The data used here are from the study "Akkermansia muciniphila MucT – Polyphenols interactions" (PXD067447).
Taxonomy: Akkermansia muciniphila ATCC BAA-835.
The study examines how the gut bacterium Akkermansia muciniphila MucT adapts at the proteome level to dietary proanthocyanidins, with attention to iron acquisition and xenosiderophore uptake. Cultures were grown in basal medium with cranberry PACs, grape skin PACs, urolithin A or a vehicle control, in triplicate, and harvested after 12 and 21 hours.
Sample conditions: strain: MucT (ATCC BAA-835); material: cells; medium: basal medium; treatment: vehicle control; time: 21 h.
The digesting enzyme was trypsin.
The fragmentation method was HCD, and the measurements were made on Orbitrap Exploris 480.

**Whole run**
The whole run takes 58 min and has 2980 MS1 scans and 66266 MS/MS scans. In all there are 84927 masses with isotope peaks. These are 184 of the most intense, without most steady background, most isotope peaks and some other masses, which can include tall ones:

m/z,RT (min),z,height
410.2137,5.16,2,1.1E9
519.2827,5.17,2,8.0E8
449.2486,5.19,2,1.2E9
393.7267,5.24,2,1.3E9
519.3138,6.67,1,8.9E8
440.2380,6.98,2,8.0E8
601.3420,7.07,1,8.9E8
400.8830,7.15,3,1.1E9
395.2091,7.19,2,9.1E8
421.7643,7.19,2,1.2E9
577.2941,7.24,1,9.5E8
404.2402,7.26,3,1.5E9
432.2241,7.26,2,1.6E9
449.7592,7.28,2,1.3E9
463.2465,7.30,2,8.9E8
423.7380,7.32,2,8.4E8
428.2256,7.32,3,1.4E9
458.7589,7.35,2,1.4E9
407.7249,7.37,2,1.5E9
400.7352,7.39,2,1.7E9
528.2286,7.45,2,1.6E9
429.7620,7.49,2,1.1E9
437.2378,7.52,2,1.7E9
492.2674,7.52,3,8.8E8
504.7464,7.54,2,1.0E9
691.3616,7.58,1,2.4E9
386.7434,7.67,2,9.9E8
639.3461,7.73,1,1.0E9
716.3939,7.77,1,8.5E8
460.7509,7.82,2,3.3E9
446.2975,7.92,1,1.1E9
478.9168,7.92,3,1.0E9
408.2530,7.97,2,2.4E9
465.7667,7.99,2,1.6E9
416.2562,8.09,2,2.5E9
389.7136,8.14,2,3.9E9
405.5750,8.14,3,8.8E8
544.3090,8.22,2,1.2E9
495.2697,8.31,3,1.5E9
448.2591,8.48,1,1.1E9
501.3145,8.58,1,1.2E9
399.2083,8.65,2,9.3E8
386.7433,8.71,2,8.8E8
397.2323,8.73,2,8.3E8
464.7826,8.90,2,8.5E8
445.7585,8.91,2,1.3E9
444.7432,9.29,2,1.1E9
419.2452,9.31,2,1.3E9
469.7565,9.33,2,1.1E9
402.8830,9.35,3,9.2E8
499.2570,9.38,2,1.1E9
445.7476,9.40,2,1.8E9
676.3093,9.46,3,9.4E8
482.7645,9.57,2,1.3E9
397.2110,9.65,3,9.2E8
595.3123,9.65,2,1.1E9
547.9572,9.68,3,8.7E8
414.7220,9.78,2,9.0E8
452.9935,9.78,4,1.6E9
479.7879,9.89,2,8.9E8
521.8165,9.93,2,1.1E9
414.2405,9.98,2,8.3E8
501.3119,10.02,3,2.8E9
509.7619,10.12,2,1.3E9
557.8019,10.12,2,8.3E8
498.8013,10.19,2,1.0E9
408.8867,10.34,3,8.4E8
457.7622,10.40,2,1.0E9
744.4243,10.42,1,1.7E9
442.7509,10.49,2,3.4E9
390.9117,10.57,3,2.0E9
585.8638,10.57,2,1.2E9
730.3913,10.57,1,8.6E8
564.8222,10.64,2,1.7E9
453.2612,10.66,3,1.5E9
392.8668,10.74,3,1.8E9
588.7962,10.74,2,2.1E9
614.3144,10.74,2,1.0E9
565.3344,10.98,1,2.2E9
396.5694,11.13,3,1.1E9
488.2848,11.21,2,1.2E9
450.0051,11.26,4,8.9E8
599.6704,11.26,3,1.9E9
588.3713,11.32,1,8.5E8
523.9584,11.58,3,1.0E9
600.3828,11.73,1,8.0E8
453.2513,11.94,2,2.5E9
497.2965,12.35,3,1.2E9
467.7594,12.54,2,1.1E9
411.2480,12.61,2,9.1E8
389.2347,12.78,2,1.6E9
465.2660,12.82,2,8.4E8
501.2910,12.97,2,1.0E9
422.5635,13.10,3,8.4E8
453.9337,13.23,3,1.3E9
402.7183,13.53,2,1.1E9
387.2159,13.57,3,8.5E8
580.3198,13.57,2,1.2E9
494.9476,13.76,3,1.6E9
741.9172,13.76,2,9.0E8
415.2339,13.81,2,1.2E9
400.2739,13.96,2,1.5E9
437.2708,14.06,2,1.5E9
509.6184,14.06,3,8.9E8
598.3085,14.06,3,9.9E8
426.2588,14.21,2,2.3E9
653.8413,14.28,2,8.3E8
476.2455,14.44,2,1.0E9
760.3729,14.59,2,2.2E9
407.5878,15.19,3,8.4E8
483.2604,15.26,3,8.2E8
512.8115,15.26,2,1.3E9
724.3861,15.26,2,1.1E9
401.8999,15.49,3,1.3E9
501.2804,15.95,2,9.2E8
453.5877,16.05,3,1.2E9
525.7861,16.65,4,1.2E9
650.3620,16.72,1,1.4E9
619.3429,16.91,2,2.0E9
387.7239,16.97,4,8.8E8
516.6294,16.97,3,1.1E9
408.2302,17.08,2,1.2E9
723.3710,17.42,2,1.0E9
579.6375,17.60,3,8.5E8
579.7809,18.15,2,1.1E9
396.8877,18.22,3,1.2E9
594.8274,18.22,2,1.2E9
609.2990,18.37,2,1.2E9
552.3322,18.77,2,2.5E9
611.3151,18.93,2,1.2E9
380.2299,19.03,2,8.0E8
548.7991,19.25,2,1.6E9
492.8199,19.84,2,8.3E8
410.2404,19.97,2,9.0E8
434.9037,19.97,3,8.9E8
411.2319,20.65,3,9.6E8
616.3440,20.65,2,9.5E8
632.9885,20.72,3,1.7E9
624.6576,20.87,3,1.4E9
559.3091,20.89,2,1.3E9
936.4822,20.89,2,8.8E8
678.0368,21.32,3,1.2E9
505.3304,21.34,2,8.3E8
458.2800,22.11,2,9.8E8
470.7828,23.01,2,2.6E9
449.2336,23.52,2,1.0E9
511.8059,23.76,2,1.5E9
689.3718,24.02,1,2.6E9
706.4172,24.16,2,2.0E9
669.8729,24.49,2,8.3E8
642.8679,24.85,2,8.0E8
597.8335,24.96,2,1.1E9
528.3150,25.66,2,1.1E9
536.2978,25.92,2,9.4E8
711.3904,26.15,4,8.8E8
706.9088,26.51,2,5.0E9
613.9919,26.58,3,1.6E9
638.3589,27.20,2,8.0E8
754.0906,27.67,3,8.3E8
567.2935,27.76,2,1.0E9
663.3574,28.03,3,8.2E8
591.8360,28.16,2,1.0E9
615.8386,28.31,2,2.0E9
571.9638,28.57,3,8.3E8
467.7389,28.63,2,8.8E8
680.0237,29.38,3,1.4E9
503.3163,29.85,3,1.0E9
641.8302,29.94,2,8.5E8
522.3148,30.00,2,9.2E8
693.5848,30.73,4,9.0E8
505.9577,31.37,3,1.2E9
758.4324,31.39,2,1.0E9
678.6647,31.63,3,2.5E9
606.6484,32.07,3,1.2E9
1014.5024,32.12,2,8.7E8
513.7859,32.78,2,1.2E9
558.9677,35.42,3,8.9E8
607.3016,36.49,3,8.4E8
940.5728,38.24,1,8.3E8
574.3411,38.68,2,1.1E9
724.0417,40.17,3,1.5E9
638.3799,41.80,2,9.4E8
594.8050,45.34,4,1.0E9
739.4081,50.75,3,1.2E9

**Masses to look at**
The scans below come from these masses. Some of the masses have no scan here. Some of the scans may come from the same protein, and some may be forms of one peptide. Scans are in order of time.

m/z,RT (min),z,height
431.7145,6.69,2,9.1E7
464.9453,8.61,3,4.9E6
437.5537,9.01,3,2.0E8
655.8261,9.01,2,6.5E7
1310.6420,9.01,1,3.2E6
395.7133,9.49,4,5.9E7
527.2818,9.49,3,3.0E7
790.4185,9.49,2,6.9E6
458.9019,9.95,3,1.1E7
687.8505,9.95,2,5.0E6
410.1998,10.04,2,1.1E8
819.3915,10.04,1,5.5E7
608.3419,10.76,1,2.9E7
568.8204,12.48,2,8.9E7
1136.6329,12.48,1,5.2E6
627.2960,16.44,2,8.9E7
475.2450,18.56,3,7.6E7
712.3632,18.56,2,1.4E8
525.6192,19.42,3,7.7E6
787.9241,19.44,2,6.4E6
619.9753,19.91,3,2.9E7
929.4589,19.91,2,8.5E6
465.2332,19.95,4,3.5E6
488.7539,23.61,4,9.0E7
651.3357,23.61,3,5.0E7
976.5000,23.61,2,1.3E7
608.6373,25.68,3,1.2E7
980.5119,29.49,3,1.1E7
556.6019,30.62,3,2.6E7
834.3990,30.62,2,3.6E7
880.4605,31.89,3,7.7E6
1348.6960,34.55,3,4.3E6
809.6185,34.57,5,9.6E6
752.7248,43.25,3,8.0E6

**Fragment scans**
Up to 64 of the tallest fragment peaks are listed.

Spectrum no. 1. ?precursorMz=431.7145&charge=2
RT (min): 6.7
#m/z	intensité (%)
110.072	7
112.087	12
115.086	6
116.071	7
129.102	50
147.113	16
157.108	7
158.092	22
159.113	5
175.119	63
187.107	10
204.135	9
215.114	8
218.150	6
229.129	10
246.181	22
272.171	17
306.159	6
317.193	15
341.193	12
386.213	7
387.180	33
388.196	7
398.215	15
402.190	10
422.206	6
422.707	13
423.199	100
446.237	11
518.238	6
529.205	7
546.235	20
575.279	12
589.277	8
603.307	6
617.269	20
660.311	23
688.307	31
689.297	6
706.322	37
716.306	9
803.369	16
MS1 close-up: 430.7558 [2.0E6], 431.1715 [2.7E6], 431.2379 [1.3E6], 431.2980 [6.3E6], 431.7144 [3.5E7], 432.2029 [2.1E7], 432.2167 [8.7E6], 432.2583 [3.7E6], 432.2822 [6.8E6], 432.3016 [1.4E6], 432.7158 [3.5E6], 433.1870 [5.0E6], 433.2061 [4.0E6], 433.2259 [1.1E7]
Ranking: {"RMEEAAR": "99%"}
From: Uncharacterized protein (Amuc_1426, B2UKX5)
Assignments: y1+ 175.119 | y3+ 317.193 | y4+ 446.237 | y5+ 575.279 | y6+ 706.322 | b4+ 546.235 | b5+ 617.269 | b6+ 688.307 | y1-H2O+ 157.108 | y1-NH3+ 158.092 | y2-NH3+ 229.129 | y6-NH3+ 689.297 | b4-NH3+ 529.205 | a4+ 518.238 | a5+ 589.277 | a6+ 660.311 | prec-H2O++ 422.707 | prec-NH3++ 423.199 | Imm-R-NH3 112.087

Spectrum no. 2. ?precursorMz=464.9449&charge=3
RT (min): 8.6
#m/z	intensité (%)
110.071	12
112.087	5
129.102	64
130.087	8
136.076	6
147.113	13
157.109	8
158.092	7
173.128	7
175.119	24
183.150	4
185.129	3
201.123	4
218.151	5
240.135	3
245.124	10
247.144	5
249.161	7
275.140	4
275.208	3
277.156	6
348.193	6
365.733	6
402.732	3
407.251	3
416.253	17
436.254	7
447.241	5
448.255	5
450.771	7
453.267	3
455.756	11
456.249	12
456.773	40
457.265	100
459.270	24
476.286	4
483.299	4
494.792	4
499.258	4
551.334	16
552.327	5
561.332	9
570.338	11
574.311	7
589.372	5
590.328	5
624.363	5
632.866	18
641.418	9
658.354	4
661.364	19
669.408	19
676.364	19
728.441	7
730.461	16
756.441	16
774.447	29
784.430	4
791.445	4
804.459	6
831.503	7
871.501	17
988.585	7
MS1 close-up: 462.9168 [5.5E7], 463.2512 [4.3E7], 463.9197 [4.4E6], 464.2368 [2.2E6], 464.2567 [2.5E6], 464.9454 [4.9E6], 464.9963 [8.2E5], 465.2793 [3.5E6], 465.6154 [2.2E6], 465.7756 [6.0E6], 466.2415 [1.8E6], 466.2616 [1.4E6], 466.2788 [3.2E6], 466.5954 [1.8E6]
Ranking: {"KYLALKDGTQKK": "99%"}
From: Uncharacterized protein (Amuc_1426, B2UKX5)
Assignments: y1+ 147.113 | y2+ 275.208 | y5+ 561.332 | y6+ 676.364 | y7+ 804.459 | y7++ 402.732 | y8++ 459.270 | y9+ 988.585 | y9++ 494.792 | y10++ 551.334 | y11++ 632.866 | b4+ 476.286 | b5+ 589.372 | y1-H2O+ 129.102 | y1-NH3+ 130.087 | y6-H2O+ 658.354 | b2-NH3+ 275.140 | b8-H2O+ 871.501 | b8-H2O++ 436.254 | int(YLA) 348.193 | Imm-Y 136.076
Further peaks fit a co-eluting peptide: RLAAASVSR, charge 2, m/z 465.78; its peaks: y1+ 175.119 | b6+ 570.338 | y6+ 590.328 | y7+ 661.364 | b7+ 669.408 | b8+ 756.441 | y8+ 774.447

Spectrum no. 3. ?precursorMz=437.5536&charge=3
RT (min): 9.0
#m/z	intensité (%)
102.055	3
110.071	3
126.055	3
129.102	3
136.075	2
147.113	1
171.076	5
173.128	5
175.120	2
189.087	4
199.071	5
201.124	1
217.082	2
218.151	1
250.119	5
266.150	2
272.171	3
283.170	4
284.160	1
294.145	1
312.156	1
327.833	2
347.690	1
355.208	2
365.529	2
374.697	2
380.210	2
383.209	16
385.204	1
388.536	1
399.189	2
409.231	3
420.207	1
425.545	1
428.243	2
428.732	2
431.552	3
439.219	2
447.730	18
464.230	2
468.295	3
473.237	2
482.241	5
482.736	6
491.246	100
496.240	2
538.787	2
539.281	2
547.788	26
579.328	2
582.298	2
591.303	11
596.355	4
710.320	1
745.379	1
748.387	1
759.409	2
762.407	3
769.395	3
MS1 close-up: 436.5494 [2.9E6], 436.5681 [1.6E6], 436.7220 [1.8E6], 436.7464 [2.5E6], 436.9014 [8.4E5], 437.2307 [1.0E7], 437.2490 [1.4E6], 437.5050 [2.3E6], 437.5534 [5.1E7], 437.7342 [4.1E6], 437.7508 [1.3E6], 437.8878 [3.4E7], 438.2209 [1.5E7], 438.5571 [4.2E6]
Ranking: {"ESLSEAERHPR": "99%"}
From: Uncharacterized protein (Amuc_1426, B2UKX5)
Assignments: y1+ 175.120 | y2+ 272.171 | y3+ 409.231 | y4++ 283.170 | y5++ 347.690 | y6++ 383.209 | y7++ 447.730 | y8++ 491.246 | y8+++ 327.833 | y9++ 547.788 | y9+++ 365.529 | y10++ 591.303 | b2+ 217.082 | y6-NH3+ 748.387 | y6-NH3++ 374.697 | y7-NH3++ 439.219 | y8-H2O++ 482.241 | y8-NH3++ 482.736 | y9-H2O++ 538.787 | y10-H2O++ 582.298 | b2-H2O+ 199.071 | b3-H2O+ 312.156 | b4-H2O+ 399.189 | a1+ 102.055 | a2+ 189.087 | prec-H2O+++ 431.552 | int(SL-CO) 173.128 | int(SL) 201.124 | Imm-H 110.071
Further peaks fit a co-eluting peptide: NYQLHAK, charge 2, m/z 437.23; its peaks: y1+ 147.113 | y2+ 218.151 | y3+ 355.208 | y4+ 468.295 | y5+ 596.355 | y6+ 759.409

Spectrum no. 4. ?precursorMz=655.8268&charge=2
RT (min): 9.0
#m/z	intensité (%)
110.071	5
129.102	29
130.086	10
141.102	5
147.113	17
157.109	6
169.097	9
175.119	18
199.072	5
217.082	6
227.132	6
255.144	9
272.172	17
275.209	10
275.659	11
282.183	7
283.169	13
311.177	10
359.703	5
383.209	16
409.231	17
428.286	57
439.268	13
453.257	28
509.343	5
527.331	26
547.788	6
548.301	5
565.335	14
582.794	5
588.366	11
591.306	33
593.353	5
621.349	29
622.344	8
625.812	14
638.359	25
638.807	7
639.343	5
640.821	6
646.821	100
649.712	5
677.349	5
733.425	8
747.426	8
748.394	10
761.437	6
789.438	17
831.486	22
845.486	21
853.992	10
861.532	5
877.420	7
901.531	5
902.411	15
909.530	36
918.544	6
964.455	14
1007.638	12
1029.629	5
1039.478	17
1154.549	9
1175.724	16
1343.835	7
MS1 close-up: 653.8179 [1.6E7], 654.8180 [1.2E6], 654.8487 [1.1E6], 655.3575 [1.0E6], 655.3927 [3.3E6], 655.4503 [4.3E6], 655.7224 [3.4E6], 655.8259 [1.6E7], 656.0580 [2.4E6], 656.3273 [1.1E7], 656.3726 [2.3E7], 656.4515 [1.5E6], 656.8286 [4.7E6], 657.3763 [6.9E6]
The same neutral mass as scan 3, in a different charge state and at about the same time. Recurring here: that scan's b2+, y1+, y2+, y3+, y6++, y9++ and y10++.
Ranking: {"ESLSEAERHPR": "99%"}
From: Uncharacterized protein (Amuc_1426, B2UKX5)
Assignments: y1+ 175.119 | y2+ 272.172 | y3+ 409.231 | y4+ 565.335 | y6++ 383.209 | y9++ 547.788 | y10++ 591.306 | b2+ 217.082 | b8+ 902.411 | b9+ 1039.478 | y1-H2O+ 157.109 | y2-NH3+ 255.144 | y4-NH3+ 548.301 | y5-NH3+ 677.349 | y6-NH3+ 748.394 | y7-NH3+ 877.420 | y8-NH3+ 964.455 | y10-NH3++ 582.794 | b2-H2O+ 199.072 | prec-H2O++ 646.821 | Imm-H 110.071
Further peaks fit a co-eluting peptide: RAPQPAPAPAPSRPVPVKK, charge 3, m/z 655.39; its peaks: y1+ 147.113 | y2+ 275.209 | b4+ 453.257 | b6+ 621.349 | b8+ 789.438 | y9+ 1007.638 | y11+ 1175.724

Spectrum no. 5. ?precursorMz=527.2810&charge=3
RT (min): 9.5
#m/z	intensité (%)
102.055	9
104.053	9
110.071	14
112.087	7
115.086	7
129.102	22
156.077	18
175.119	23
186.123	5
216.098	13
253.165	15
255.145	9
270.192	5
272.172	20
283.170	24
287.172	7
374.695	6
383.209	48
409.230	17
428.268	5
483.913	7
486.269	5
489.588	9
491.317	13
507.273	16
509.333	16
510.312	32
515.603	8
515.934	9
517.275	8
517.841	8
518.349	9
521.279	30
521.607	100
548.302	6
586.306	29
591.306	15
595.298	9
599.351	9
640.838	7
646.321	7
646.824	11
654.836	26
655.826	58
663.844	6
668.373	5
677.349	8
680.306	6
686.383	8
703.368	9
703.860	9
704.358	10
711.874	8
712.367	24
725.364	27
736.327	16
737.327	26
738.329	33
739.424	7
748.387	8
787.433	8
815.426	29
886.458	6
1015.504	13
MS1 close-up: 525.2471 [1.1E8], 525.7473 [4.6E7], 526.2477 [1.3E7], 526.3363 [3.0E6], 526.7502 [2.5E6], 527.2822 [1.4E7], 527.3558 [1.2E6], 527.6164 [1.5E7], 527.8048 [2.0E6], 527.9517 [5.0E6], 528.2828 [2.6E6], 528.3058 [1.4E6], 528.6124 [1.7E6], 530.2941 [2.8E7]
Compared with scan 4, the neutral mass is about 269.18 Da heavier. The peaks in common include that scan's y1+, y2+, y3+, y6++ and y10++. Shifted by that mass: scan 4's b2+ to 486.269 (b4+ here).
Ranking: {"IRESLSEAERHPR": "99%"}
From: Uncharacterized protein (Amuc_1426, B2UKX5)
Assignments: y1+ 175.119 | y2+ 272.172 | y3+ 409.230 | y4++ 283.170 | y6++ 383.209 | y10++ 591.306 | y11++ 655.826 | y12+++ 489.588 | b2+ 270.192 | b4+ 486.269 | b5+ 599.351 | b6+ 686.383 | b7+ 815.426 | b8+ 886.458 | b9+ 1015.504 | b10++ 586.306 | b11++ 654.836 | b12++ 703.368 | y2-NH3+ 255.145 | y4-NH3+ 548.302 | y5-NH3+ 677.349 | y6-NH3+ 748.387 | y6-NH3++ 374.695 | y11-H2O++ 646.824 | y12-NH3++ 725.364 | b2-NH3+ 253.165 | b6-H2O+ 668.373 | b11-NH3++ 646.321 | a7+ 787.433 | prec-H2O+++ 521.279 | prec-NH3+++ 521.607 | Imm-E 102.055 | Imm-H 110.071 | Imm-R-NH3 112.087

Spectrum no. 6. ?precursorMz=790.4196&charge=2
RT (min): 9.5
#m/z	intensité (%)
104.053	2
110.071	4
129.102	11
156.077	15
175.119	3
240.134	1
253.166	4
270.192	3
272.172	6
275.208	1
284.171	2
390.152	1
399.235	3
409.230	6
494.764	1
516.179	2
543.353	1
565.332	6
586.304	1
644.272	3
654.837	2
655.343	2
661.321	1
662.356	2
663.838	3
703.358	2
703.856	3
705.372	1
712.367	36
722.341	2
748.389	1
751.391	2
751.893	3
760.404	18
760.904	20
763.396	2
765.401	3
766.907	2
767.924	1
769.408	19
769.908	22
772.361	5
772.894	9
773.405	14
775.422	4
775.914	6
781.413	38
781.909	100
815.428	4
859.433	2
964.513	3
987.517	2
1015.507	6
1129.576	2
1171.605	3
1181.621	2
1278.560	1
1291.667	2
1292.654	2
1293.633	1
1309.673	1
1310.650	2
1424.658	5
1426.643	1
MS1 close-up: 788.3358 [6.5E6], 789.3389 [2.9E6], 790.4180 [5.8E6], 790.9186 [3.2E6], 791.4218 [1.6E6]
Same neutral mass as scan 5, at another charge and at about the same time. Shared peaks include that scan's b7+, b9+, b10++, b11++, b12++, y1+, y2+ and y3+.
Ranking: {"IRESLSEAERHPR": "99%"}
From: Uncharacterized protein (Amuc_1426, B2UKX5)
Assignments: y1+ 175.119 | y2+ 272.172 | y3+ 409.230 | y4+ 565.332 | y11+ 1310.650 | b2+ 270.192 | b3+ 399.235 | b7+ 815.428 | b9+ 1015.507 | b10+ 1171.605 | b10++ 586.304 | b11++ 654.837 | b12++ 703.358 | y6-NH3+ 748.389 | b2-NH3+ 253.166 | a9+ 987.517 | prec-H2O++ 781.413 | prec-NH3++ 781.909 | Imm-H 110.071 | b11++ isotope 655.343 | b12++ isotope 703.856

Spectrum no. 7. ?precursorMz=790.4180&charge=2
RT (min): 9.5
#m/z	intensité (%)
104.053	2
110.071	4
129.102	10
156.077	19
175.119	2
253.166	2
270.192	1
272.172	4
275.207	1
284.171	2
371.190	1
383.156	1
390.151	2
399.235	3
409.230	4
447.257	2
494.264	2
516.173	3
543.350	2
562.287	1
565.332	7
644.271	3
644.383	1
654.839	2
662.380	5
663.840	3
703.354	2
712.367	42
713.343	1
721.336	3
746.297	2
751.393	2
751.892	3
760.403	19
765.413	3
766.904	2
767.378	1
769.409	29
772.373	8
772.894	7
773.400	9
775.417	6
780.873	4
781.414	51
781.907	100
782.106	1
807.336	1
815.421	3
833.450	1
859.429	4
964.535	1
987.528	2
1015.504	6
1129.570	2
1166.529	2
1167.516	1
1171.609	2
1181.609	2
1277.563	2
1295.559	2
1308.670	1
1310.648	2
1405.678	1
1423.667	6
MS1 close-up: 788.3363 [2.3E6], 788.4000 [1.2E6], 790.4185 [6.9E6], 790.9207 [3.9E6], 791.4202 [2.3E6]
Same neutral mass as scan 5, at another charge and at about the same time. The peaks in common include scan 5's b2+, b7+, b9+, b11++, y1+, y2+ and y3+.
Ranking: {"IRESLSEAERHPR": "99%"}
From: Uncharacterized protein (Amuc_1426, B2UKX5)
Assignments: y1+ 175.119 | y2+ 272.172 | y3+ 409.230 | y4+ 565.332 | y6+ 765.413 | y10+ 1181.609 | y11+ 1310.648 | b2+ 270.192 | b3+ 399.235 | b7+ 815.421 | b9+ 1015.504 | b10+ 1171.609 | b11+ 1308.670 | b11++ 654.839 | b2-NH3+ 253.166 | prec-H2O++ 781.414 | prec-NH3++ 781.907 | Imm-H 110.071

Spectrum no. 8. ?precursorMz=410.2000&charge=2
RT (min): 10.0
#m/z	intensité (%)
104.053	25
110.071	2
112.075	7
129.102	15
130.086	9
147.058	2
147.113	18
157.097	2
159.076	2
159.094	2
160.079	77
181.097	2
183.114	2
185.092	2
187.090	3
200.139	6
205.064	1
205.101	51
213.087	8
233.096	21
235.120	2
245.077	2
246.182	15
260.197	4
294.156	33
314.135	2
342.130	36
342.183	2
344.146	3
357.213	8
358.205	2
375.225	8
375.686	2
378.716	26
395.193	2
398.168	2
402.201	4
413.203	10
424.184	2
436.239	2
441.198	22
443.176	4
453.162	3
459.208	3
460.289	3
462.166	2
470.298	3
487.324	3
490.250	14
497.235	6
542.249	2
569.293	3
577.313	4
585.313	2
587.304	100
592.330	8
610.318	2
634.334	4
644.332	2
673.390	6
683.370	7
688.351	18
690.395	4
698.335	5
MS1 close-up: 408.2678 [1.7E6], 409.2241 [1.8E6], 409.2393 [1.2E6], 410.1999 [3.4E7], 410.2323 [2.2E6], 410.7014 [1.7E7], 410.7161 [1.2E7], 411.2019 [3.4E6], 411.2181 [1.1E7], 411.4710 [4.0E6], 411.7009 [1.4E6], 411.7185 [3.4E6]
Ranking: {"MTPDEVK": "95%"}
From: Uncharacterized protein (Amuc_1426, B2UKX5)
Assignments: y1+ 147.113 | y2+ 246.182 | y3+ 375.225 | y4+ 490.250 | y5+ 587.304 | y5++ 294.156 | y6+ 688.351 | b2+ 233.096 | y1-H2O+ 129.102 | y1-NH3+ 130.086 | y3-H2O+ 357.213 | y5-H2O+ 569.293 | a2+ 205.101 | int(PD-CO) 185.092 | int(PD) 213.087 | int(DE) 245.077 | int(TPD) 314.135 | int(PDE) 342.130 | int(DEV) 344.146 | int(PDEV) 441.198 | int(TPDE) 443.176 | Imm-M 104.053

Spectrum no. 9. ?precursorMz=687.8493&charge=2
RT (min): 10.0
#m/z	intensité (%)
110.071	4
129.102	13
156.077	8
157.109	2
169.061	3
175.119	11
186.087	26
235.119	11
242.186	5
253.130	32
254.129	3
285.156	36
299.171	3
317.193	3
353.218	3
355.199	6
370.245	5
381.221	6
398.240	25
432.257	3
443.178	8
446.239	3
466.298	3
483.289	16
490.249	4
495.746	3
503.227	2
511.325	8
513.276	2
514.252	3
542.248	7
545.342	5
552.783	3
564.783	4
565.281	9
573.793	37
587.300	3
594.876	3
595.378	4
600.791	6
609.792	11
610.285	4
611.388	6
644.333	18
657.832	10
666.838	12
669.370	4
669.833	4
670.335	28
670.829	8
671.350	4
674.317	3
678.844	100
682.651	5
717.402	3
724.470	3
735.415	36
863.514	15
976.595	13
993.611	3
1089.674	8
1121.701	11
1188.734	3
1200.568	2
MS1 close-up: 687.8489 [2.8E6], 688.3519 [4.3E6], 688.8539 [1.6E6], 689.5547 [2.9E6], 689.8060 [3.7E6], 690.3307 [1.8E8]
Compared with scan 1, the neutral mass is about 512.27 Da heavier. The peaks in common include scan 1's y1+, y3+ and y4+. Moved by the same mass: scan 1's b6+ to 1200.568 (b10+ here).
Ranking: {"LDQRRMEEAAR": "99%"}
From: Uncharacterized protein (Amuc_1426, B2UKX5)
Assignments: y1+ 175.119 | y3+ 317.193 | y4+ 446.239 | y9++ 573.793 | b4+ 513.276 | b5+ 669.370 | b9++ 565.281 | b10+ 1200.568 | b10++ 600.791 | y1-H2O+ 157.109 | y9-H2O++ 564.783 | prec-H2O++ 678.844

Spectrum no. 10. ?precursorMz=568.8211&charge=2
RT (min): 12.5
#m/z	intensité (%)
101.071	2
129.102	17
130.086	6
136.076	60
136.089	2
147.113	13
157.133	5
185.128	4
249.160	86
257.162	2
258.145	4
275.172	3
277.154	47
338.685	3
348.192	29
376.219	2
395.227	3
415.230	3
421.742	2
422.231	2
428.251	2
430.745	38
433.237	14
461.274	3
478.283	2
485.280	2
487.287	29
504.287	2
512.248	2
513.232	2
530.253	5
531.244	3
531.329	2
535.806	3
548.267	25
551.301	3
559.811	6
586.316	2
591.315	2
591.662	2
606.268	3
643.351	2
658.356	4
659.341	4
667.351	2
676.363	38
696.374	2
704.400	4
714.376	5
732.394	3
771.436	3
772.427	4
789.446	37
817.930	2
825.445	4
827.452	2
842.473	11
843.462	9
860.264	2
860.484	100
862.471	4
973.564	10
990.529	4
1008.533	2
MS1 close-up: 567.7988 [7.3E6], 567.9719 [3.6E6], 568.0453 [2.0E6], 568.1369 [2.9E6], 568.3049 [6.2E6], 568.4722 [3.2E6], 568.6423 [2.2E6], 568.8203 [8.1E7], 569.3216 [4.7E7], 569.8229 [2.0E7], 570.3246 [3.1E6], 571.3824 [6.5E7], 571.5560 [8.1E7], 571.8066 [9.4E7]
Ranking: {"YLALKDGTQK": "99%"}
From: Uncharacterized protein (Amuc_1426, B2UKX5)
Assignments: y1+ 147.113 | y2+ 275.172 | y3+ 376.219 | y4+ 433.237 | y5+ 548.267 | y6+ 676.363 | y6++ 338.685 | y7+ 789.446 | y7++ 395.227 | y8+ 860.484 | y8++ 430.745 | y9+ 973.564 | y9++ 487.287 | b2+ 277.154 | b3+ 348.192 | b4+ 461.274 | b6+ 704.400 | b8+ 862.471 | b9+ 990.529 | y1-H2O+ 129.102 | y1-NH3+ 130.086 | y2-H2O+ 257.162 | y2-NH3+ 258.145 | y4-H2O+ 415.230 | y5-H2O+ 530.253 | y5-NH3+ 531.244 | y6-H2O+ 658.356 | y6-NH3+ 659.341 | y7-H2O+ 771.436 | y7-NH3+ 772.427 | y8-H2O+ 842.473 | y8-NH3+ 843.462 | y8-H2O++ 421.742 | y8-NH3++ 422.231 | y9-H2O++ 478.283 | a2+ 249.160 | prec-H2O++ 559.811 | int(LA-CO) 157.133 | int(LA) 185.128 | int(ALKD) 428.251 | Imm-Q 101.071 | Imm-Y 136.076

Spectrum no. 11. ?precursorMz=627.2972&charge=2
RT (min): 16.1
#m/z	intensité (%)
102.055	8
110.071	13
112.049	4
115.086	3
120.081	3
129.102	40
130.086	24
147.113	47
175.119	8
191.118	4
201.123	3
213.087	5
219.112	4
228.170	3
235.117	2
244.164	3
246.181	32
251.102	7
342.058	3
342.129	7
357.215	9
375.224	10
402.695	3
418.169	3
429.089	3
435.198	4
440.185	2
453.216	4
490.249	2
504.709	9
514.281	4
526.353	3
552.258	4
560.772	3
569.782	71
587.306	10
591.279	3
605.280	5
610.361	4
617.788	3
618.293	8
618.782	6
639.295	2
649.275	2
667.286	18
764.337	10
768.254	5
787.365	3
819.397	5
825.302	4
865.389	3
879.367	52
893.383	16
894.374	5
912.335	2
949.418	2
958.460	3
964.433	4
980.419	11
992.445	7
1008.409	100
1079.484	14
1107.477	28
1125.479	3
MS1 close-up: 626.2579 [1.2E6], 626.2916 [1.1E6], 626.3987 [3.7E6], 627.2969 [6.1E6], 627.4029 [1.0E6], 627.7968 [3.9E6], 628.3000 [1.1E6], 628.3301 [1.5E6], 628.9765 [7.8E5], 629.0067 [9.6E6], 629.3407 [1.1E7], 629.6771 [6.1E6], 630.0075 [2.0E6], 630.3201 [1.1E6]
Compared with scan 8, this peptide measures about 434.19 Da heavier. The peaks in common include scan 8's y1+, y2+, y3+, y4+ and y5+. Moved by the same mass: that scan's b2+ to 667.286 (b5+ here).
Ranking: {"DYRMTPDEVK": "99%"}
From: Uncharacterized protein (Amuc_1426, B2UKX5)
Assignments: y1+ 147.113 | y2+ 246.181 | y3+ 375.224 | y4+ 490.249 | y5+ 587.306 | y7+ 819.397 | y9++ 569.782 | b3+ 435.198 | b5+ 667.286 | b6+ 764.337 | b7+ 879.367 | b7++ 440.185 | b8+ 1008.409 | b8++ 504.709 | b9+ 1107.477 | y1-H2O+ 129.102 | y1-NH3+ 130.086 | y2-H2O+ 228.170 | y3-H2O+ 357.215 | y8-NH3+ 958.460 | y9-H2O++ 560.772 | b3-NH3+ 418.169 | b5-H2O+ 649.275 | a2+ 251.102 | a5+ 639.295 | a8+ 980.419 | a9+ 1079.484 | prec-H2O++ 618.293 | prec-NH3++ 618.782 | int(PD) 213.087 | int(PDE) 342.129 | int(YRMT) 552.258 | Imm-E 102.055

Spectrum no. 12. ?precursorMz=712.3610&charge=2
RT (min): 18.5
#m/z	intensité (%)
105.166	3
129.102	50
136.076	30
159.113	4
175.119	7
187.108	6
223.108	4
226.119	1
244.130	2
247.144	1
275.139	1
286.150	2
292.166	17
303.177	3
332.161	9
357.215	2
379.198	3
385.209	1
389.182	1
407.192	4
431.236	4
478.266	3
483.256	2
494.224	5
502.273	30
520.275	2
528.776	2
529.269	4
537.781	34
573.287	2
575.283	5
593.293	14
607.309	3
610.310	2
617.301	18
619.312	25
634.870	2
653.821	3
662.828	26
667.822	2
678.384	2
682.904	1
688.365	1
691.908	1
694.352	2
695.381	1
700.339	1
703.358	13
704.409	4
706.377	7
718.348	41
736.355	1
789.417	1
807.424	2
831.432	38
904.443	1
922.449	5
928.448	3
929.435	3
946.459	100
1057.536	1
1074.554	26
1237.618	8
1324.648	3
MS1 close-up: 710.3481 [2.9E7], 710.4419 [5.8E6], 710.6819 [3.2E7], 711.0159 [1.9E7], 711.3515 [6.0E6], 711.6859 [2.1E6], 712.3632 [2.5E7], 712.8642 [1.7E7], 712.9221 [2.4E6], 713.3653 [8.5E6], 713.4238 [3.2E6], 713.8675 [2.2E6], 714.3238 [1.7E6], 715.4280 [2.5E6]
Ranking: {"VSYKDLTDAQQR": "99%"}
From: Uncharacterized protein (Amuc_1426, B2UKX5)
Assignments: y1+ 175.119 | y2+ 303.177 | y3+ 431.236 | y4+ 502.273 | y5+ 617.301 | y6+ 718.348 | y7+ 831.432 | y8+ 946.459 | y9+ 1074.554 | y9++ 537.781 | y10+ 1237.618 | y10++ 619.312 | y11+ 1324.648 | y11++ 662.828 | b2+ 187.108 | b4+ 478.266 | b5+ 593.293 | b6+ 706.377 | b7+ 807.424 | b8+ 922.449 | y2-NH3+ 286.150 | y6-H2O+ 700.339 | y8-H2O+ 928.448 | y8-NH3+ 929.435 | y9-NH3+ 1057.536 | y9-H2O++ 528.776 | y9-NH3++ 529.269 | y10-H2O++ 610.310 | y11-H2O++ 653.821 | b3-H2O+ 332.161 | b5-H2O+ 575.283 | b6-H2O+ 688.365 | b7-H2O+ 789.417 | b8-H2O+ 904.443 | a2+ 159.113 | a6+ 678.384 | prec-H2O++ 703.358 | int(KD) 244.130 | int(YK) 292.166 | int(KDL) 357.215 | int(SYK) 379.198 | int(YKD) 407.192 | int(SYKD) 494.224 | int(YKDL) 520.275 | Imm-Y 136.076

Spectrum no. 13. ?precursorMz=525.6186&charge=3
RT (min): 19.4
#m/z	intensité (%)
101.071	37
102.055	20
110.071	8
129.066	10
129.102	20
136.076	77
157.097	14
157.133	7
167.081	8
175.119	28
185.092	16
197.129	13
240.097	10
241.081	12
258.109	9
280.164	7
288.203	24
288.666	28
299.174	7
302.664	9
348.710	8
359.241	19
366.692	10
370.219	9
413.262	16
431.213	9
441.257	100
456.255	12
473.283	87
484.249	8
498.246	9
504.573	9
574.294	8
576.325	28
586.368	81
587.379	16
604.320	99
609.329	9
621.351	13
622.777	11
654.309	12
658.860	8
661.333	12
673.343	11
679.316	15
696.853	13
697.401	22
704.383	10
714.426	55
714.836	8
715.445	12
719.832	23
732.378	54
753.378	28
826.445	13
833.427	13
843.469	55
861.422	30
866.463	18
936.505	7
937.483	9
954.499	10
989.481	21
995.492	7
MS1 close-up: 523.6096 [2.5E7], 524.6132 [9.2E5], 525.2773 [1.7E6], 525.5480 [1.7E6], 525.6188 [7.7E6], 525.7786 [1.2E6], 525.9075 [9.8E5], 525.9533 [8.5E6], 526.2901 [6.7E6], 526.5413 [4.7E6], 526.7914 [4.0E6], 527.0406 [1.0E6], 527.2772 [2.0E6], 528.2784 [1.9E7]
Ranking: {"ARAAAYQEQINAIR": "99%"}
From: Uncharacterized protein (Amuc_1426, B2UKX5)
Assignments: y1+ 175.119 | y2+ 288.203 | y3+ 359.241 | y4+ 473.283 | y5+ 586.368 | y6+ 714.426 | y7+ 843.469 | b4+ 370.219 | b5+ 441.257 | b6+ 604.320 | b6++ 302.664 | b7+ 732.378 | b7++ 366.692 | b8+ 861.422 | b8++ 431.213 | b9+ 989.481 | y4-NH3+ 456.255 | y6-NH3+ 697.401 | y7-NH3+ 826.445 | y8-NH3+ 954.499 | a5+ 413.262 | a6+ 576.325 | a7+ 704.383 | a8+ 833.427 | int(QE-H2O) 240.097 | int(QE) 258.109 | int(INA) 299.174 | Imm-Q 101.071 | Imm-E 102.055 | Imm-Y 136.076

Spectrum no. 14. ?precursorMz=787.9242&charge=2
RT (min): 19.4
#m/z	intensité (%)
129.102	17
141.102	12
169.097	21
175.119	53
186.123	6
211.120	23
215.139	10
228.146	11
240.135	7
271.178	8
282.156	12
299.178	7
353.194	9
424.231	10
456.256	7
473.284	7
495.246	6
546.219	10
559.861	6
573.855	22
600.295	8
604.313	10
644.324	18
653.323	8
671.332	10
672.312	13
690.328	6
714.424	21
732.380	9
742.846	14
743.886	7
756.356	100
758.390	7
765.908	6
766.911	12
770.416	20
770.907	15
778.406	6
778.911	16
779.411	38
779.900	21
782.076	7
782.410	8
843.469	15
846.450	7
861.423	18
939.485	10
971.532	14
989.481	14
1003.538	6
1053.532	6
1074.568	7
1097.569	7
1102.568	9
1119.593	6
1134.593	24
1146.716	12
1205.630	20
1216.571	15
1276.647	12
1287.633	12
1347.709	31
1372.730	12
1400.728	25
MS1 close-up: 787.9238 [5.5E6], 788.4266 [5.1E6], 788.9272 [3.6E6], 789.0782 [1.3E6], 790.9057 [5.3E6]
Same neutral mass as scan 13, at another charge and at about the same time. Shared peaks include scan 13's b6+, b7+, b8+, b9+, y1+, y4+, y6+ and y7+.
Ranking: {"ARAAAYQEQINAIR": "99%"}
From: Uncharacterized protein (Amuc_1426, B2UKX5)
Assignments: y1+ 175.119 | y4+ 473.284 | y6+ 714.424 | y7+ 843.469 | y8+ 971.532 | y9+ 1134.593 | y10+ 1205.630 | y12+ 1347.709 | b2+ 228.146 | b3+ 299.178 | b6+ 604.313 | b7+ 732.380 | b8+ 861.423 | b9+ 989.481 | b9++ 495.246 | b10+ 1102.568 | b12+ 1287.633 | b12++ 644.324 | b13+ 1400.728 | y2-NH3+ 271.178 | y4-NH3+ 456.256 | y13-NH3++ 743.886 | b2-NH3+ 211.120 | b3-NH3+ 282.156 | b4-NH3+ 353.194 | b5-NH3+ 424.231 | b11-NH3++ 600.295 | a10+ 1074.568 | a13+ 1372.730 | prec-H2O++ 778.911 | prec-NH3++ 779.411

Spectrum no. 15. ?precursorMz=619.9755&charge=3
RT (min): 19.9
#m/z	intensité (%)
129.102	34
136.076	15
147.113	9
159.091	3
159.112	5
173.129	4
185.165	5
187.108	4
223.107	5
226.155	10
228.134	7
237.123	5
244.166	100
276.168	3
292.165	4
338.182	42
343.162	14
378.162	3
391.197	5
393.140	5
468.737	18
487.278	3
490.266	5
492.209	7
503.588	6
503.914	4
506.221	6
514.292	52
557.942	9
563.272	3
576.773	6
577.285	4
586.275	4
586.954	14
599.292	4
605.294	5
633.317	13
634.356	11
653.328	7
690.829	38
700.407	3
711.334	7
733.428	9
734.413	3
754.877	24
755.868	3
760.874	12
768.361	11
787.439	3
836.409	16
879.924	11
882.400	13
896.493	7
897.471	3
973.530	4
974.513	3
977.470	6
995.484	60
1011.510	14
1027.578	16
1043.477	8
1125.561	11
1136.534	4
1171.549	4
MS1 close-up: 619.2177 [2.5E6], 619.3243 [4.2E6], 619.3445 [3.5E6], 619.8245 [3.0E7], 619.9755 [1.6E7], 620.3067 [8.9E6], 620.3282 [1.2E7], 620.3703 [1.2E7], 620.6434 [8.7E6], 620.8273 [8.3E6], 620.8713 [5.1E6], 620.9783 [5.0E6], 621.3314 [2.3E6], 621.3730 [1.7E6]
Against scan 12, this peptide measures about 434.20 Da heavier. Shared peaks include scan 12's b2+. Moved by the same mass, divided by the ion's charge: that scan's y9++ to 754.877 (y12++ here), y10++ to 836.409 (y13++ here), y11++ to 879.924 (y14++ here).
Ranking: {"VSYKDLTDAQQRDYR": "99%"}
From: Uncharacterized protein (Amuc_1426, B2UKX5)
Assignments: y2+ 338.182 | y7++ 468.737 | y9++ 576.773 | y10++ 633.317 | y11++ 690.829 | y12++ 754.877 | y12+++ 503.588 | y13++ 836.409 | y13+++ 557.942 | y14++ 879.924 | y14+++ 586.954 | b2+ 187.108 | b13++ 760.874 | a2+ 159.112 | Imm-Y 136.076
Further peaks fit a co-eluting peptide: INDYVFKDPK, charge 2, m/z 619.82; its peaks: y1+ 147.113 | b2+ 228.134 | y2+ 244.166 | b3+ 343.162 | b4+ 506.221 | b5+ 605.294 | y5+ 634.356 | y6+ 733.428 | y7+ 896.493 | b8+ 995.484 | y8+ 1011.510 | y9+ 1125.561

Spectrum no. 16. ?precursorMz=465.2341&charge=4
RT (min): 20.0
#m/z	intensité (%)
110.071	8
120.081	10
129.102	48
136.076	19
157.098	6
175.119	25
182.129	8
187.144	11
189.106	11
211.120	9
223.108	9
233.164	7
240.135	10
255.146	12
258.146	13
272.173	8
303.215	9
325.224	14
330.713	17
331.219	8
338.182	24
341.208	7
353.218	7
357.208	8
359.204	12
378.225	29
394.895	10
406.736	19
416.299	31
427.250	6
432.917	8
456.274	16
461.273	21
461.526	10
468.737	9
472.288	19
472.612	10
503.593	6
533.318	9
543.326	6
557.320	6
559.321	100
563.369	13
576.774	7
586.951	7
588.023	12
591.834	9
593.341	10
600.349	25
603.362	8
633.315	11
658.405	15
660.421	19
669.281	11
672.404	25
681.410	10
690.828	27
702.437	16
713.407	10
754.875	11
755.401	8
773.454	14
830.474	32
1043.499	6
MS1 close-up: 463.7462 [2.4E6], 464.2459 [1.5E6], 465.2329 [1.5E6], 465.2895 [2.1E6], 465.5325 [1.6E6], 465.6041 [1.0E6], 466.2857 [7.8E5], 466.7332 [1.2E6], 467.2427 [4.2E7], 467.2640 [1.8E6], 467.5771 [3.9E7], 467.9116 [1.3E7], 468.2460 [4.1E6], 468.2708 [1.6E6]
The same neutral mass as scan 15, in a different charge state and at about the same time. The peaks in common include that scan's y2+, y7++, y9++, y10++, y11++, y12++ and y14+++.
Ranking: {"VSYKDLTDAQQRDYR": "99%"}
From: Uncharacterized protein (Amuc_1426, B2UKX5)
Assignments: y1+ 175.119 | y2+ 338.182 | y7++ 468.737 | y9++ 576.774 | y10++ 633.315 | y11++ 690.828 | y12++ 754.875 | y14+++ 586.951 | Imm-Y 136.076

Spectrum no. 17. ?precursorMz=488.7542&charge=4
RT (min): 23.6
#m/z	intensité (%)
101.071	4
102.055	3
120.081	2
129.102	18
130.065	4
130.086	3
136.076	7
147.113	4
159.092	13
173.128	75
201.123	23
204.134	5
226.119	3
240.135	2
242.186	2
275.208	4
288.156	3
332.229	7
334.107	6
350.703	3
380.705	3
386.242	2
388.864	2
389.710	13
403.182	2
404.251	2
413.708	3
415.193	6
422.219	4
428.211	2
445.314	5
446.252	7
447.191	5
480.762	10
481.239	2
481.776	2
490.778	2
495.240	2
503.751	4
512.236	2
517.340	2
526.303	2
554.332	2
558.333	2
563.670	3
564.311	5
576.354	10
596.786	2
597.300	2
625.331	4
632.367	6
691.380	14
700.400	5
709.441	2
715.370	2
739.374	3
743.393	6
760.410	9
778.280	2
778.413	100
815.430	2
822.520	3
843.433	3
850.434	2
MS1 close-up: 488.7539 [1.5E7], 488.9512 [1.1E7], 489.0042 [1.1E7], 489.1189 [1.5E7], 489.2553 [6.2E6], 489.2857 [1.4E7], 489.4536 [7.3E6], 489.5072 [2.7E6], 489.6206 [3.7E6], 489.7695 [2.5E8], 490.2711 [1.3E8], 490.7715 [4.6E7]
Ranking: {"KRETAEQYWQDLEKK": "99%"}
From: Uncharacterized protein (Amuc_1426, B2UKX5)
Assignments: y1+ 147.113 | y2+ 275.208 | y3+ 404.251 | y4+ 517.340 | y5+ 632.367 | y6+ 760.410 | b6+ 715.370 | b7+ 843.433 | b7++ 422.219 | b8++ 503.751 | b9++ 596.786 | y1-H2O+ 129.102 | y1-NH3+ 130.086 | y3-H2O+ 386.242 | y6-NH3+ 743.393 | b7-NH3++ 413.708 | b8-NH3++ 495.240 | Imm-Q 101.071 | Imm-E 102.055 | Imm-Y 136.076 | Imm-W 159.092

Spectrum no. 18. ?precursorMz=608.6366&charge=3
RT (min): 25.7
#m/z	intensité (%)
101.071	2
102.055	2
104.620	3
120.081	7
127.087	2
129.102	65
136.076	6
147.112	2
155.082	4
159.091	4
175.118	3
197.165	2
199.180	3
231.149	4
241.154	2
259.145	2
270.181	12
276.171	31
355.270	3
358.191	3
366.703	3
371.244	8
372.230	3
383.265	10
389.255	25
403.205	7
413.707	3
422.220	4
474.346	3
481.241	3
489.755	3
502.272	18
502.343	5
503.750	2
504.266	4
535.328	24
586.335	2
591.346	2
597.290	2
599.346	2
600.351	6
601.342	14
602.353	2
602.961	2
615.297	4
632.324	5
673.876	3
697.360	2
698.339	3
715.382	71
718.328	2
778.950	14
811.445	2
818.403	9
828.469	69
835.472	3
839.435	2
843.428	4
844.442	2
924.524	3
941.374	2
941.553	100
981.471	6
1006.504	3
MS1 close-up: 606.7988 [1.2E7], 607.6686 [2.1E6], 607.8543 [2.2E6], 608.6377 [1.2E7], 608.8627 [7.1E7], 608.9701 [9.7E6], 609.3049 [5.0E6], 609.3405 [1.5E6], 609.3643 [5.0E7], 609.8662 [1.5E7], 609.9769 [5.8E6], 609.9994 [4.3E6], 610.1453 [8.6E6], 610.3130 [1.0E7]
Relative to scan 17, this peptide measures about 128.10 Da lighter. The peaks in common include that scan's b6+, b7+, b7++, b8++ and y1+. Moved by the same mass: that scan's y5+ to 504.266 (y4+ here), y6+ to 632.324 (y5+ here).
Ranking: {"KRETAEQYWQDLEK": "99%"}
From: Uncharacterized protein (Amuc_1426, B2UKX5)
Assignments: y1+ 147.112 | y4+ 504.266 | y5+ 632.324 | y6+ 818.403 | y7+ 981.471 | b5+ 586.335 | b6+ 715.382 | b6++ 358.191 | b7+ 843.428 | b7++ 422.220 | b8+ 1006.504 | b8++ 503.750 | b11++ 718.328 | y1-H2O+ 129.102 | y5-NH3+ 615.297 | b6-H2O+ 697.360 | b6-NH3+ 698.339 | b7-NH3++ 413.707 | prec-NH3+++ 602.961 | Imm-Q 101.071 | Imm-E 102.055 | Imm-Y 136.076 | Imm-W 159.091
Further peaks fit a co-eluting peptide: FKLINVVNNR, charge 2, m/z 608.86; its peaks: y1+ 175.118 | b2+ 276.171 | b3+ 389.255 | y3+ 403.205 | y4+ 502.272 | y5+ 601.342 | y7+ 828.469 | y8+ 941.553

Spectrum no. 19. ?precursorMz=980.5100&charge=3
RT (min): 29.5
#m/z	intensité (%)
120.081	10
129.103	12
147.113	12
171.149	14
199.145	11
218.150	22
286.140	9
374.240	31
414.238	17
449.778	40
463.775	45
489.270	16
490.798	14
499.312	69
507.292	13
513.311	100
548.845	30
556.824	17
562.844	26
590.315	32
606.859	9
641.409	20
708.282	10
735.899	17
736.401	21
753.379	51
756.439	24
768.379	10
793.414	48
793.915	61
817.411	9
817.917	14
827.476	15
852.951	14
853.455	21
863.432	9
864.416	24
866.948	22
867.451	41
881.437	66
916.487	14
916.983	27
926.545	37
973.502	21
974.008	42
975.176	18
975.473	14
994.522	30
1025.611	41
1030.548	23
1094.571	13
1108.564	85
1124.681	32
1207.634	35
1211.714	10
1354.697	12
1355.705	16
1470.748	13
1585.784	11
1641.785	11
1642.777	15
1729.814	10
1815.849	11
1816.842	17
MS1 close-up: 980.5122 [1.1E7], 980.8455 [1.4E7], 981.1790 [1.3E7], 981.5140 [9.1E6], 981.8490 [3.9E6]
Ranking: {"SGRVLKDAVVVSSGDDFVNIQYTDGVAK": "99%"}
From: Uncharacterized protein (Amuc_1426, B2UKX5)
Assignments: y1+ 147.113 | y2+ 218.150 | y4+ 374.240 | y5+ 489.270 | y6+ 590.315 | y7+ 753.379 | y8+ 881.437 | y9+ 994.522 | y10+ 1108.564 | y11+ 1207.634 | y12+ 1354.697 | y15+ 1641.785 | y17+ 1815.849 | b5+ 513.311 | b6+ 641.409 | b7+ 756.439 | b8+ 827.476 | b8++ 414.238 | b9+ 926.545 | b9++ 463.775 | b10+ 1025.611 | b11+ 1124.681 | b11++ 562.844 | b12+ 1211.714 | b15++ 735.899 | b16++ 793.414 | b17++ 866.948 | b18++ 916.487 | b19++ 973.502 | y1-H2O+ 129.103 | y8-H2O+ 863.432 | y8-NH3+ 864.416 | int(VV-CO) 171.149 | int(VV) 199.145 | int(DAV) 286.140 | Imm-F 120.081 | b15++ isotope 736.401 | b16++ isotope 793.915 | b17++ isotope 867.451 | b18++ isotope 916.983 | b19++ isotope 974.008 | y12+ isotope 1355.705 | y15+ isotope 1642.777 | y17+ isotope 1816.842

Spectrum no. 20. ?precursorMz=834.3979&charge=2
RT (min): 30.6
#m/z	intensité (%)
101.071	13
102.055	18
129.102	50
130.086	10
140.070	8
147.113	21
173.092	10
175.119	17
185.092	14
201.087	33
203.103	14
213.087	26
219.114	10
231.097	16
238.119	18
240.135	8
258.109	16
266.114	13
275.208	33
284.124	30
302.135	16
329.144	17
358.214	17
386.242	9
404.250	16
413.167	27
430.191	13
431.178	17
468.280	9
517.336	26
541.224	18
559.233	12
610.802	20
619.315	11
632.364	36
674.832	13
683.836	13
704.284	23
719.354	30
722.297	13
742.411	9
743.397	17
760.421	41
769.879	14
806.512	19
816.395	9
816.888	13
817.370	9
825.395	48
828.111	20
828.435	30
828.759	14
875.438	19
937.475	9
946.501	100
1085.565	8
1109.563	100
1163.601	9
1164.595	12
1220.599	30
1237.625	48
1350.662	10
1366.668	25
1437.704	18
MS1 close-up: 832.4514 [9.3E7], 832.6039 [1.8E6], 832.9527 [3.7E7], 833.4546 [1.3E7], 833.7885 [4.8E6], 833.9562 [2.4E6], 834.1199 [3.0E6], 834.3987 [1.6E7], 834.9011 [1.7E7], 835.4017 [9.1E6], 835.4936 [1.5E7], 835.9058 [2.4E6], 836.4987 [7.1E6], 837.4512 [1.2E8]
Relative to scan 17, this peptide measures about 284.21 Da lighter. Recurring here: that scan's y1+, y2+, y3+, y4+, y5+ and y6+. Shifted by that mass: scan 17's b7+ to 559.233 (b5+ here).
Ranking: {"ETAEQYWQDLEKK": "99%"}
From: Uncharacterized protein (Amuc_1426, B2UKX5)
Assignments: y1+ 147.113 | y2+ 275.208 | y3+ 404.250 | y4+ 517.336 | y5+ 632.364 | y6+ 760.421 | y7+ 946.501 | y8+ 1109.563 | y9+ 1237.625 | y9++ 619.315 | y10+ 1366.668 | y10++ 683.836 | y11+ 1437.704 | y11++ 719.354 | y12++ 769.879 | b2+ 231.097 | b3+ 302.135 | b4+ 431.178 | b5+ 559.233 | b6+ 722.297 | y1-H2O+ 129.102 | y1-NH3+ 130.086 | y3-H2O+ 386.242 | y6-H2O+ 742.411 | y6-NH3+ 743.397 | y9-NH3+ 1220.599 | y9-NH3++ 610.802 | y10-H2O++ 674.832 | b2-H2O+ 213.087 | b3-H2O+ 284.124 | b4-H2O+ 413.167 | b5-H2O+ 541.224 | b6-H2O+ 704.284 | a1+ 102.055 | a2+ 203.103 | prec-H2O++ 825.395 | int(TA) 173.092 | int(AE) 201.087 | int(EQ) 258.109 | int(AEQ) 329.144 | int(TAEQ) 430.191 | Imm-Q 101.071

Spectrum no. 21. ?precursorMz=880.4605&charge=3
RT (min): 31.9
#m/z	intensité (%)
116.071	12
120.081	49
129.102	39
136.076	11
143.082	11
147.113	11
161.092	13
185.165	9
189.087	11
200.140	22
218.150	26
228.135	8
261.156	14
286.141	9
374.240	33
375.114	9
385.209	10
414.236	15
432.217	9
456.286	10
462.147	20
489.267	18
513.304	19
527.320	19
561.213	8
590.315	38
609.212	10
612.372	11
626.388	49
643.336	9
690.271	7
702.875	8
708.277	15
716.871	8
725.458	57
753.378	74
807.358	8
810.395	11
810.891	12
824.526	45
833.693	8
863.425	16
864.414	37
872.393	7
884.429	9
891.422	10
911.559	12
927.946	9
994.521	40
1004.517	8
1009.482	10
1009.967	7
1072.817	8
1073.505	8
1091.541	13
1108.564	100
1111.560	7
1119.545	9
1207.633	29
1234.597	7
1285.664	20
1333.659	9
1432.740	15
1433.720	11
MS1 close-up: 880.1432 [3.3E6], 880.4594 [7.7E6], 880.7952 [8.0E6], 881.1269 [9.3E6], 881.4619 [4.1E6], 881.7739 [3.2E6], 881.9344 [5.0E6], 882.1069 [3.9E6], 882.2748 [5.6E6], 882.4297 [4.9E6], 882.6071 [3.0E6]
Relative to scan 19, this peptide measures about 300.15 Da lighter. Recurring here: scan 19's y2+, y4+, y5+, y6+, y7+, y9+, y10+ and y11+. Shifted by that mass: that scan's b7+ to 456.286 (b4+ here), b8+ to 527.320 (b5+ here), b9+ to 626.388 (b6+ here), b10+ to 725.458 (b7+ here), b11+ to 824.526 (b8+ here).
Ranking: {"VLKDAVVVSSGDDFVNIQYTDGVAK": "99%"}
From: Uncharacterized protein (Amuc_1426, B2UKX5)
Assignments: y1+ 147.113 | y2+ 218.150 | y4+ 374.240 | y5+ 489.267 | y6+ 590.315 | y7+ 753.378 | y9+ 994.521 | y10+ 1108.564 | y11+ 1207.633 | b4+ 456.286 | b5+ 527.320 | b6+ 626.388 | b7+ 725.458 | b8+ 824.526 | b9+ 911.559 | b13+ 1285.664 | b13++ 643.336 | b14+ 1432.740 | b14++ 716.871 | y1-H2O+ 129.102 | y2-H2O+ 200.140 | y8-H2O+ 863.425 | y8-NH3+ 864.414 | y8-H2O++ 432.217 | y10-NH3+ 1091.541 | a2+ 185.165 | int(NI) 228.135 | int(DAV) 286.141 | int(SGDD) 375.114 | int(DAVV) 385.209 | int(KDAV) 414.236 | Imm-F 120.081 | Imm-Y 136.076

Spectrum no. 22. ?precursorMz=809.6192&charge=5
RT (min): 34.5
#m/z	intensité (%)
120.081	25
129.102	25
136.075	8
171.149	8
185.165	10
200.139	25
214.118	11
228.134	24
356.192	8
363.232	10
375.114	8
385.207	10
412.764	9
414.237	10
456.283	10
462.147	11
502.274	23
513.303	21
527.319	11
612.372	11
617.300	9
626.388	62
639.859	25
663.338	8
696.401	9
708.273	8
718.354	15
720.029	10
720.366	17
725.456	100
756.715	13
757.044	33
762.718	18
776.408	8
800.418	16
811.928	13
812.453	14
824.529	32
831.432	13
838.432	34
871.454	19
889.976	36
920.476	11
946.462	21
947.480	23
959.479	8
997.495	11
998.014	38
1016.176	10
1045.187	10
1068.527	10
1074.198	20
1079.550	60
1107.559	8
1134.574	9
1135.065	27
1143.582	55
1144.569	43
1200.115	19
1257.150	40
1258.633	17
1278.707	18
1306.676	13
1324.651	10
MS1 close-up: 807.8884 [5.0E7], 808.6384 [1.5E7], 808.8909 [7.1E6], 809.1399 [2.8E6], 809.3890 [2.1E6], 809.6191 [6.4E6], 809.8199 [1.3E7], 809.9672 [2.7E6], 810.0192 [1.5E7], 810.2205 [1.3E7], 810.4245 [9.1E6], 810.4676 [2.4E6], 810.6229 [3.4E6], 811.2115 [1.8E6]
Against scan 21, the neutral mass is about 1404.70 Da heavier. Recurring here: scan 21's b4+, b5+, b6+, b7+ and b8+.
Ranking: {"VLKDAVVVSSGDDFVNIQYTDGVAKVSYKDLTDAQQR": "99%"}
From: Uncharacterized protein (Amuc_1426, B2UKX5)
Assignments: y4+ 502.274 | y5+ 617.300 | y6+ 718.354 | y7+ 831.432 | y8+ 946.462 | y11+ 1324.651 | y13++ 776.408 | y14++ 811.928 | y16++ 889.976 | y17++ 947.480 | y18++ 998.014 | y19++ 1079.550 | y19+++ 720.029 | y20++ 1143.582 | y20+++ 762.718 | y21++ 1200.115 | y21+++ 800.418 | y22++ 1257.150 | y22+++ 838.432 | y23++ 1306.676 | y23+++ 871.454 | y24+++ 920.476 | y27+++ 1016.176 | y28+++ 1045.187 | y29+++ 1074.198 | b4+ 456.283 | b5+ 527.319 | b6+ 626.388 | b7+ 725.456 | b7++ 363.232 | b8+ 824.529 | b8++ 412.764 | y20-H2O++ 1134.574 | y20-NH3++ 1135.065 | a2+ 185.165 | int(AK) 200.139 | int(VN) 214.118 | int(NI) 228.134 | int(NIQ) 356.192 | int(SGDD) 375.114 | int(DAVV) 385.207 | int(KDAV) 414.237 | Imm-F 120.081 | Imm-Y 136.075 | y19+++ isotope 720.366

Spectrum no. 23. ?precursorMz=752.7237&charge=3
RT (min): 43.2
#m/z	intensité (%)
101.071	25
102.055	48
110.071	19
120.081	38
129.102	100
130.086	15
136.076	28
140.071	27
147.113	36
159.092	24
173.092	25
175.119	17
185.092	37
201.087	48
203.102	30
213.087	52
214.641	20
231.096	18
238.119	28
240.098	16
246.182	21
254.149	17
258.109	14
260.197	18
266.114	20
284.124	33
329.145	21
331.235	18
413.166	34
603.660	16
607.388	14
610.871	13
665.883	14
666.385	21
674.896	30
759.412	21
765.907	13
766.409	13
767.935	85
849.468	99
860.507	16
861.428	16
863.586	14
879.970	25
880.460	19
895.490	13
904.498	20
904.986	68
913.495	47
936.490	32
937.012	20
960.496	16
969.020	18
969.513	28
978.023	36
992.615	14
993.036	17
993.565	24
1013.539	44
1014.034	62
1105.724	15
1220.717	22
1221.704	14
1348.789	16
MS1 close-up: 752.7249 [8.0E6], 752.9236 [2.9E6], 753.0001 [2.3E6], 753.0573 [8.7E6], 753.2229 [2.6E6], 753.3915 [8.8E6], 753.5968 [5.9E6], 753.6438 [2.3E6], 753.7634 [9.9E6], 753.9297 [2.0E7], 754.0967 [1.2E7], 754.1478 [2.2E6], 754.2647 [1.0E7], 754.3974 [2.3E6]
Compared with scan 20, this peptide measures about 588.37 Da heavier. Shared peaks include scan 20's b2+ and y1+. Shifted by that mass, divided by the ion's charge: scan 20's y2+ to 863.586 (y7+ here), y3+ to 992.615 (y8+ here), y5+ to 1220.717 (y10+ here), y6+ to 1348.789 (y11+ here), y9++ to 913.495 (y14++ here).
Ranking: {"ETAEQYWQDLEKKYLALK": "99%"}
From: Uncharacterized protein (Amuc_1426, B2UKX5)
Assignments: y1+ 147.113 | y2+ 260.197 | y3+ 331.235 | y5+ 607.388 | y7+ 863.586 | y8+ 992.615 | y10+ 1220.717 | y10++ 610.871 | y11+ 1348.789 | y11++ 674.896 | y12++ 767.935 | y13++ 849.468 | y14++ 913.495 | y15++ 978.023 | y16++ 1013.539 | b2+ 231.096 | y1-H2O+ 129.102 | y1-NH3+ 130.086 | y11-H2O++ 665.883 | y11-NH3++ 666.385 | y12-NH3++ 759.412 | y14-H2O++ 904.498 | y14-NH3++ 904.986 | y15-H2O++ 969.020 | y15-NH3++ 969.513 | b2-H2O+ 213.087 | b3-H2O+ 284.124 | b4-H2O+ 413.166 | a1+ 102.055 | a2+ 203.102 | int(TA) 173.092 | int(AE) 201.087 | int(EQ-H2O) 240.098 | int(EQ) 258.109 | int(AEQ) 329.145 | Imm-Q 101.071 | Imm-Y 136.076 | Imm-W 159.092 | y16++ isotope 1014.034

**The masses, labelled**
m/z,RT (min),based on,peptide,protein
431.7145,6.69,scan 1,RMEEAAR,Uncharacterized protein (B2UKX5)
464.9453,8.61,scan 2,KYLALKDGTQKK,Uncharacterized protein (B2UKX5)
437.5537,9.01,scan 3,ESLSEAERHPR,Uncharacterized protein (B2UKX5)
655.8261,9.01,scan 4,ESLSEAERHPR,Uncharacterized protein (B2UKX5)
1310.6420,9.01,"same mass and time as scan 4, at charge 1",ESLSEAERHPR,Uncharacterized protein (B2UKX5)
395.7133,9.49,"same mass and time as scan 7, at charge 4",IRESLSEAERHPR,Uncharacterized protein (B2UKX5)
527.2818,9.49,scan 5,IRESLSEAERHPR,Uncharacterized protein (B2UKX5)
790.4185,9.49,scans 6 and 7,IRESLSEAERHPR,Uncharacterized protein (B2UKX5)
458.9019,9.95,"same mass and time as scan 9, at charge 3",LDQRRMEEAAR,Uncharacterized protein (B2UKX5)
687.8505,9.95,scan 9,LDQRRMEEAAR,Uncharacterized protein (B2UKX5)
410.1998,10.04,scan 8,MTPDEVK,Uncharacterized protein (B2UKX5)
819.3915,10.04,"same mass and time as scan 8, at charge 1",MTPDEVK,Uncharacterized protein (B2UKX5)
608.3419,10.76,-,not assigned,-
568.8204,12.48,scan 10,YLALKDGTQK,Uncharacterized protein (B2UKX5)
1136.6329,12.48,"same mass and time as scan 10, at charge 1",YLALKDGTQK,Uncharacterized protein (B2UKX5)
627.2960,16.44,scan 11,DYRMTPDEVK,Uncharacterized protein (B2UKX5)
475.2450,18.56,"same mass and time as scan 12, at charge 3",VSYKDLTDAQQR,Uncharacterized protein (B2UKX5)
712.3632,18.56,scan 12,VSYKDLTDAQQR,Uncharacterized protein (B2UKX5)
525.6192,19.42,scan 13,ARAAAYQEQINAIR,Uncharacterized protein (B2UKX5)
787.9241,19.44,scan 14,ARAAAYQEQINAIR,Uncharacterized protein (B2UKX5)
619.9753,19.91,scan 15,VSYKDLTDAQQRDYR,Uncharacterized protein (B2UKX5)
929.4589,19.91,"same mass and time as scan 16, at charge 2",VSYKDLTDAQQRDYR,Uncharacterized protein (B2UKX5)
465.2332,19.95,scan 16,VSYKDLTDAQQRDYR,Uncharacterized protein (B2UKX5)
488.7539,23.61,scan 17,KRETAEQYWQDLEKK,Uncharacterized protein (B2UKX5)
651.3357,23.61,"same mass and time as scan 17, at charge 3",KRETAEQYWQDLEKK,Uncharacterized protein (B2UKX5)
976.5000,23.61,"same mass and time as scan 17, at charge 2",KRETAEQYWQDLEKK,Uncharacterized protein (B2UKX5)
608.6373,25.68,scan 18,KRETAEQYWQDLEK,Uncharacterized protein (B2UKX5)
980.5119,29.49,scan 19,SGRVLKDAVVVSSGDDFVNIQYTDGVAK,Uncharacterized protein (B2UKX5)
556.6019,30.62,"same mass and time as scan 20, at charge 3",ETAEQYWQDLEKK,Uncharacterized protein (B2UKX5)
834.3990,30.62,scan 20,ETAEQYWQDLEKK,Uncharacterized protein (B2UKX5)
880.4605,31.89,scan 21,VLKDAVVVSSGDDFVNIQYTDGVAK,Uncharacterized protein (B2UKX5)
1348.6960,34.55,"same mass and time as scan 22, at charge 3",VLKDAVVVSSGDDFVNIQYTDGVAKVSYKDLTDAQQR,Uncharacterized protein (B2UKX5)
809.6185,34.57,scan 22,VLKDAVVVSSGDDFVNIQYTDGVAKVSYKDLTDAQQR,Uncharacterized protein (B2UKX5)
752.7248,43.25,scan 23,ETAEQYWQDLEKKYLALK,Uncharacterized protein (B2UKX5)

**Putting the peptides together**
- Scans 1, 2, 3, 4, 5, 6, 7, 8, 9, 10, 11, 12, 13, 14, 15, 16, 17, 18, 19, 20, 21, 22 and 23: 18 peptides of Uncharacterized protein (Amuc_1426, B2UKX5). These scans cover residues 26-75, 78-88, 106-118, 166-179 and 181-206 of its 277 residues.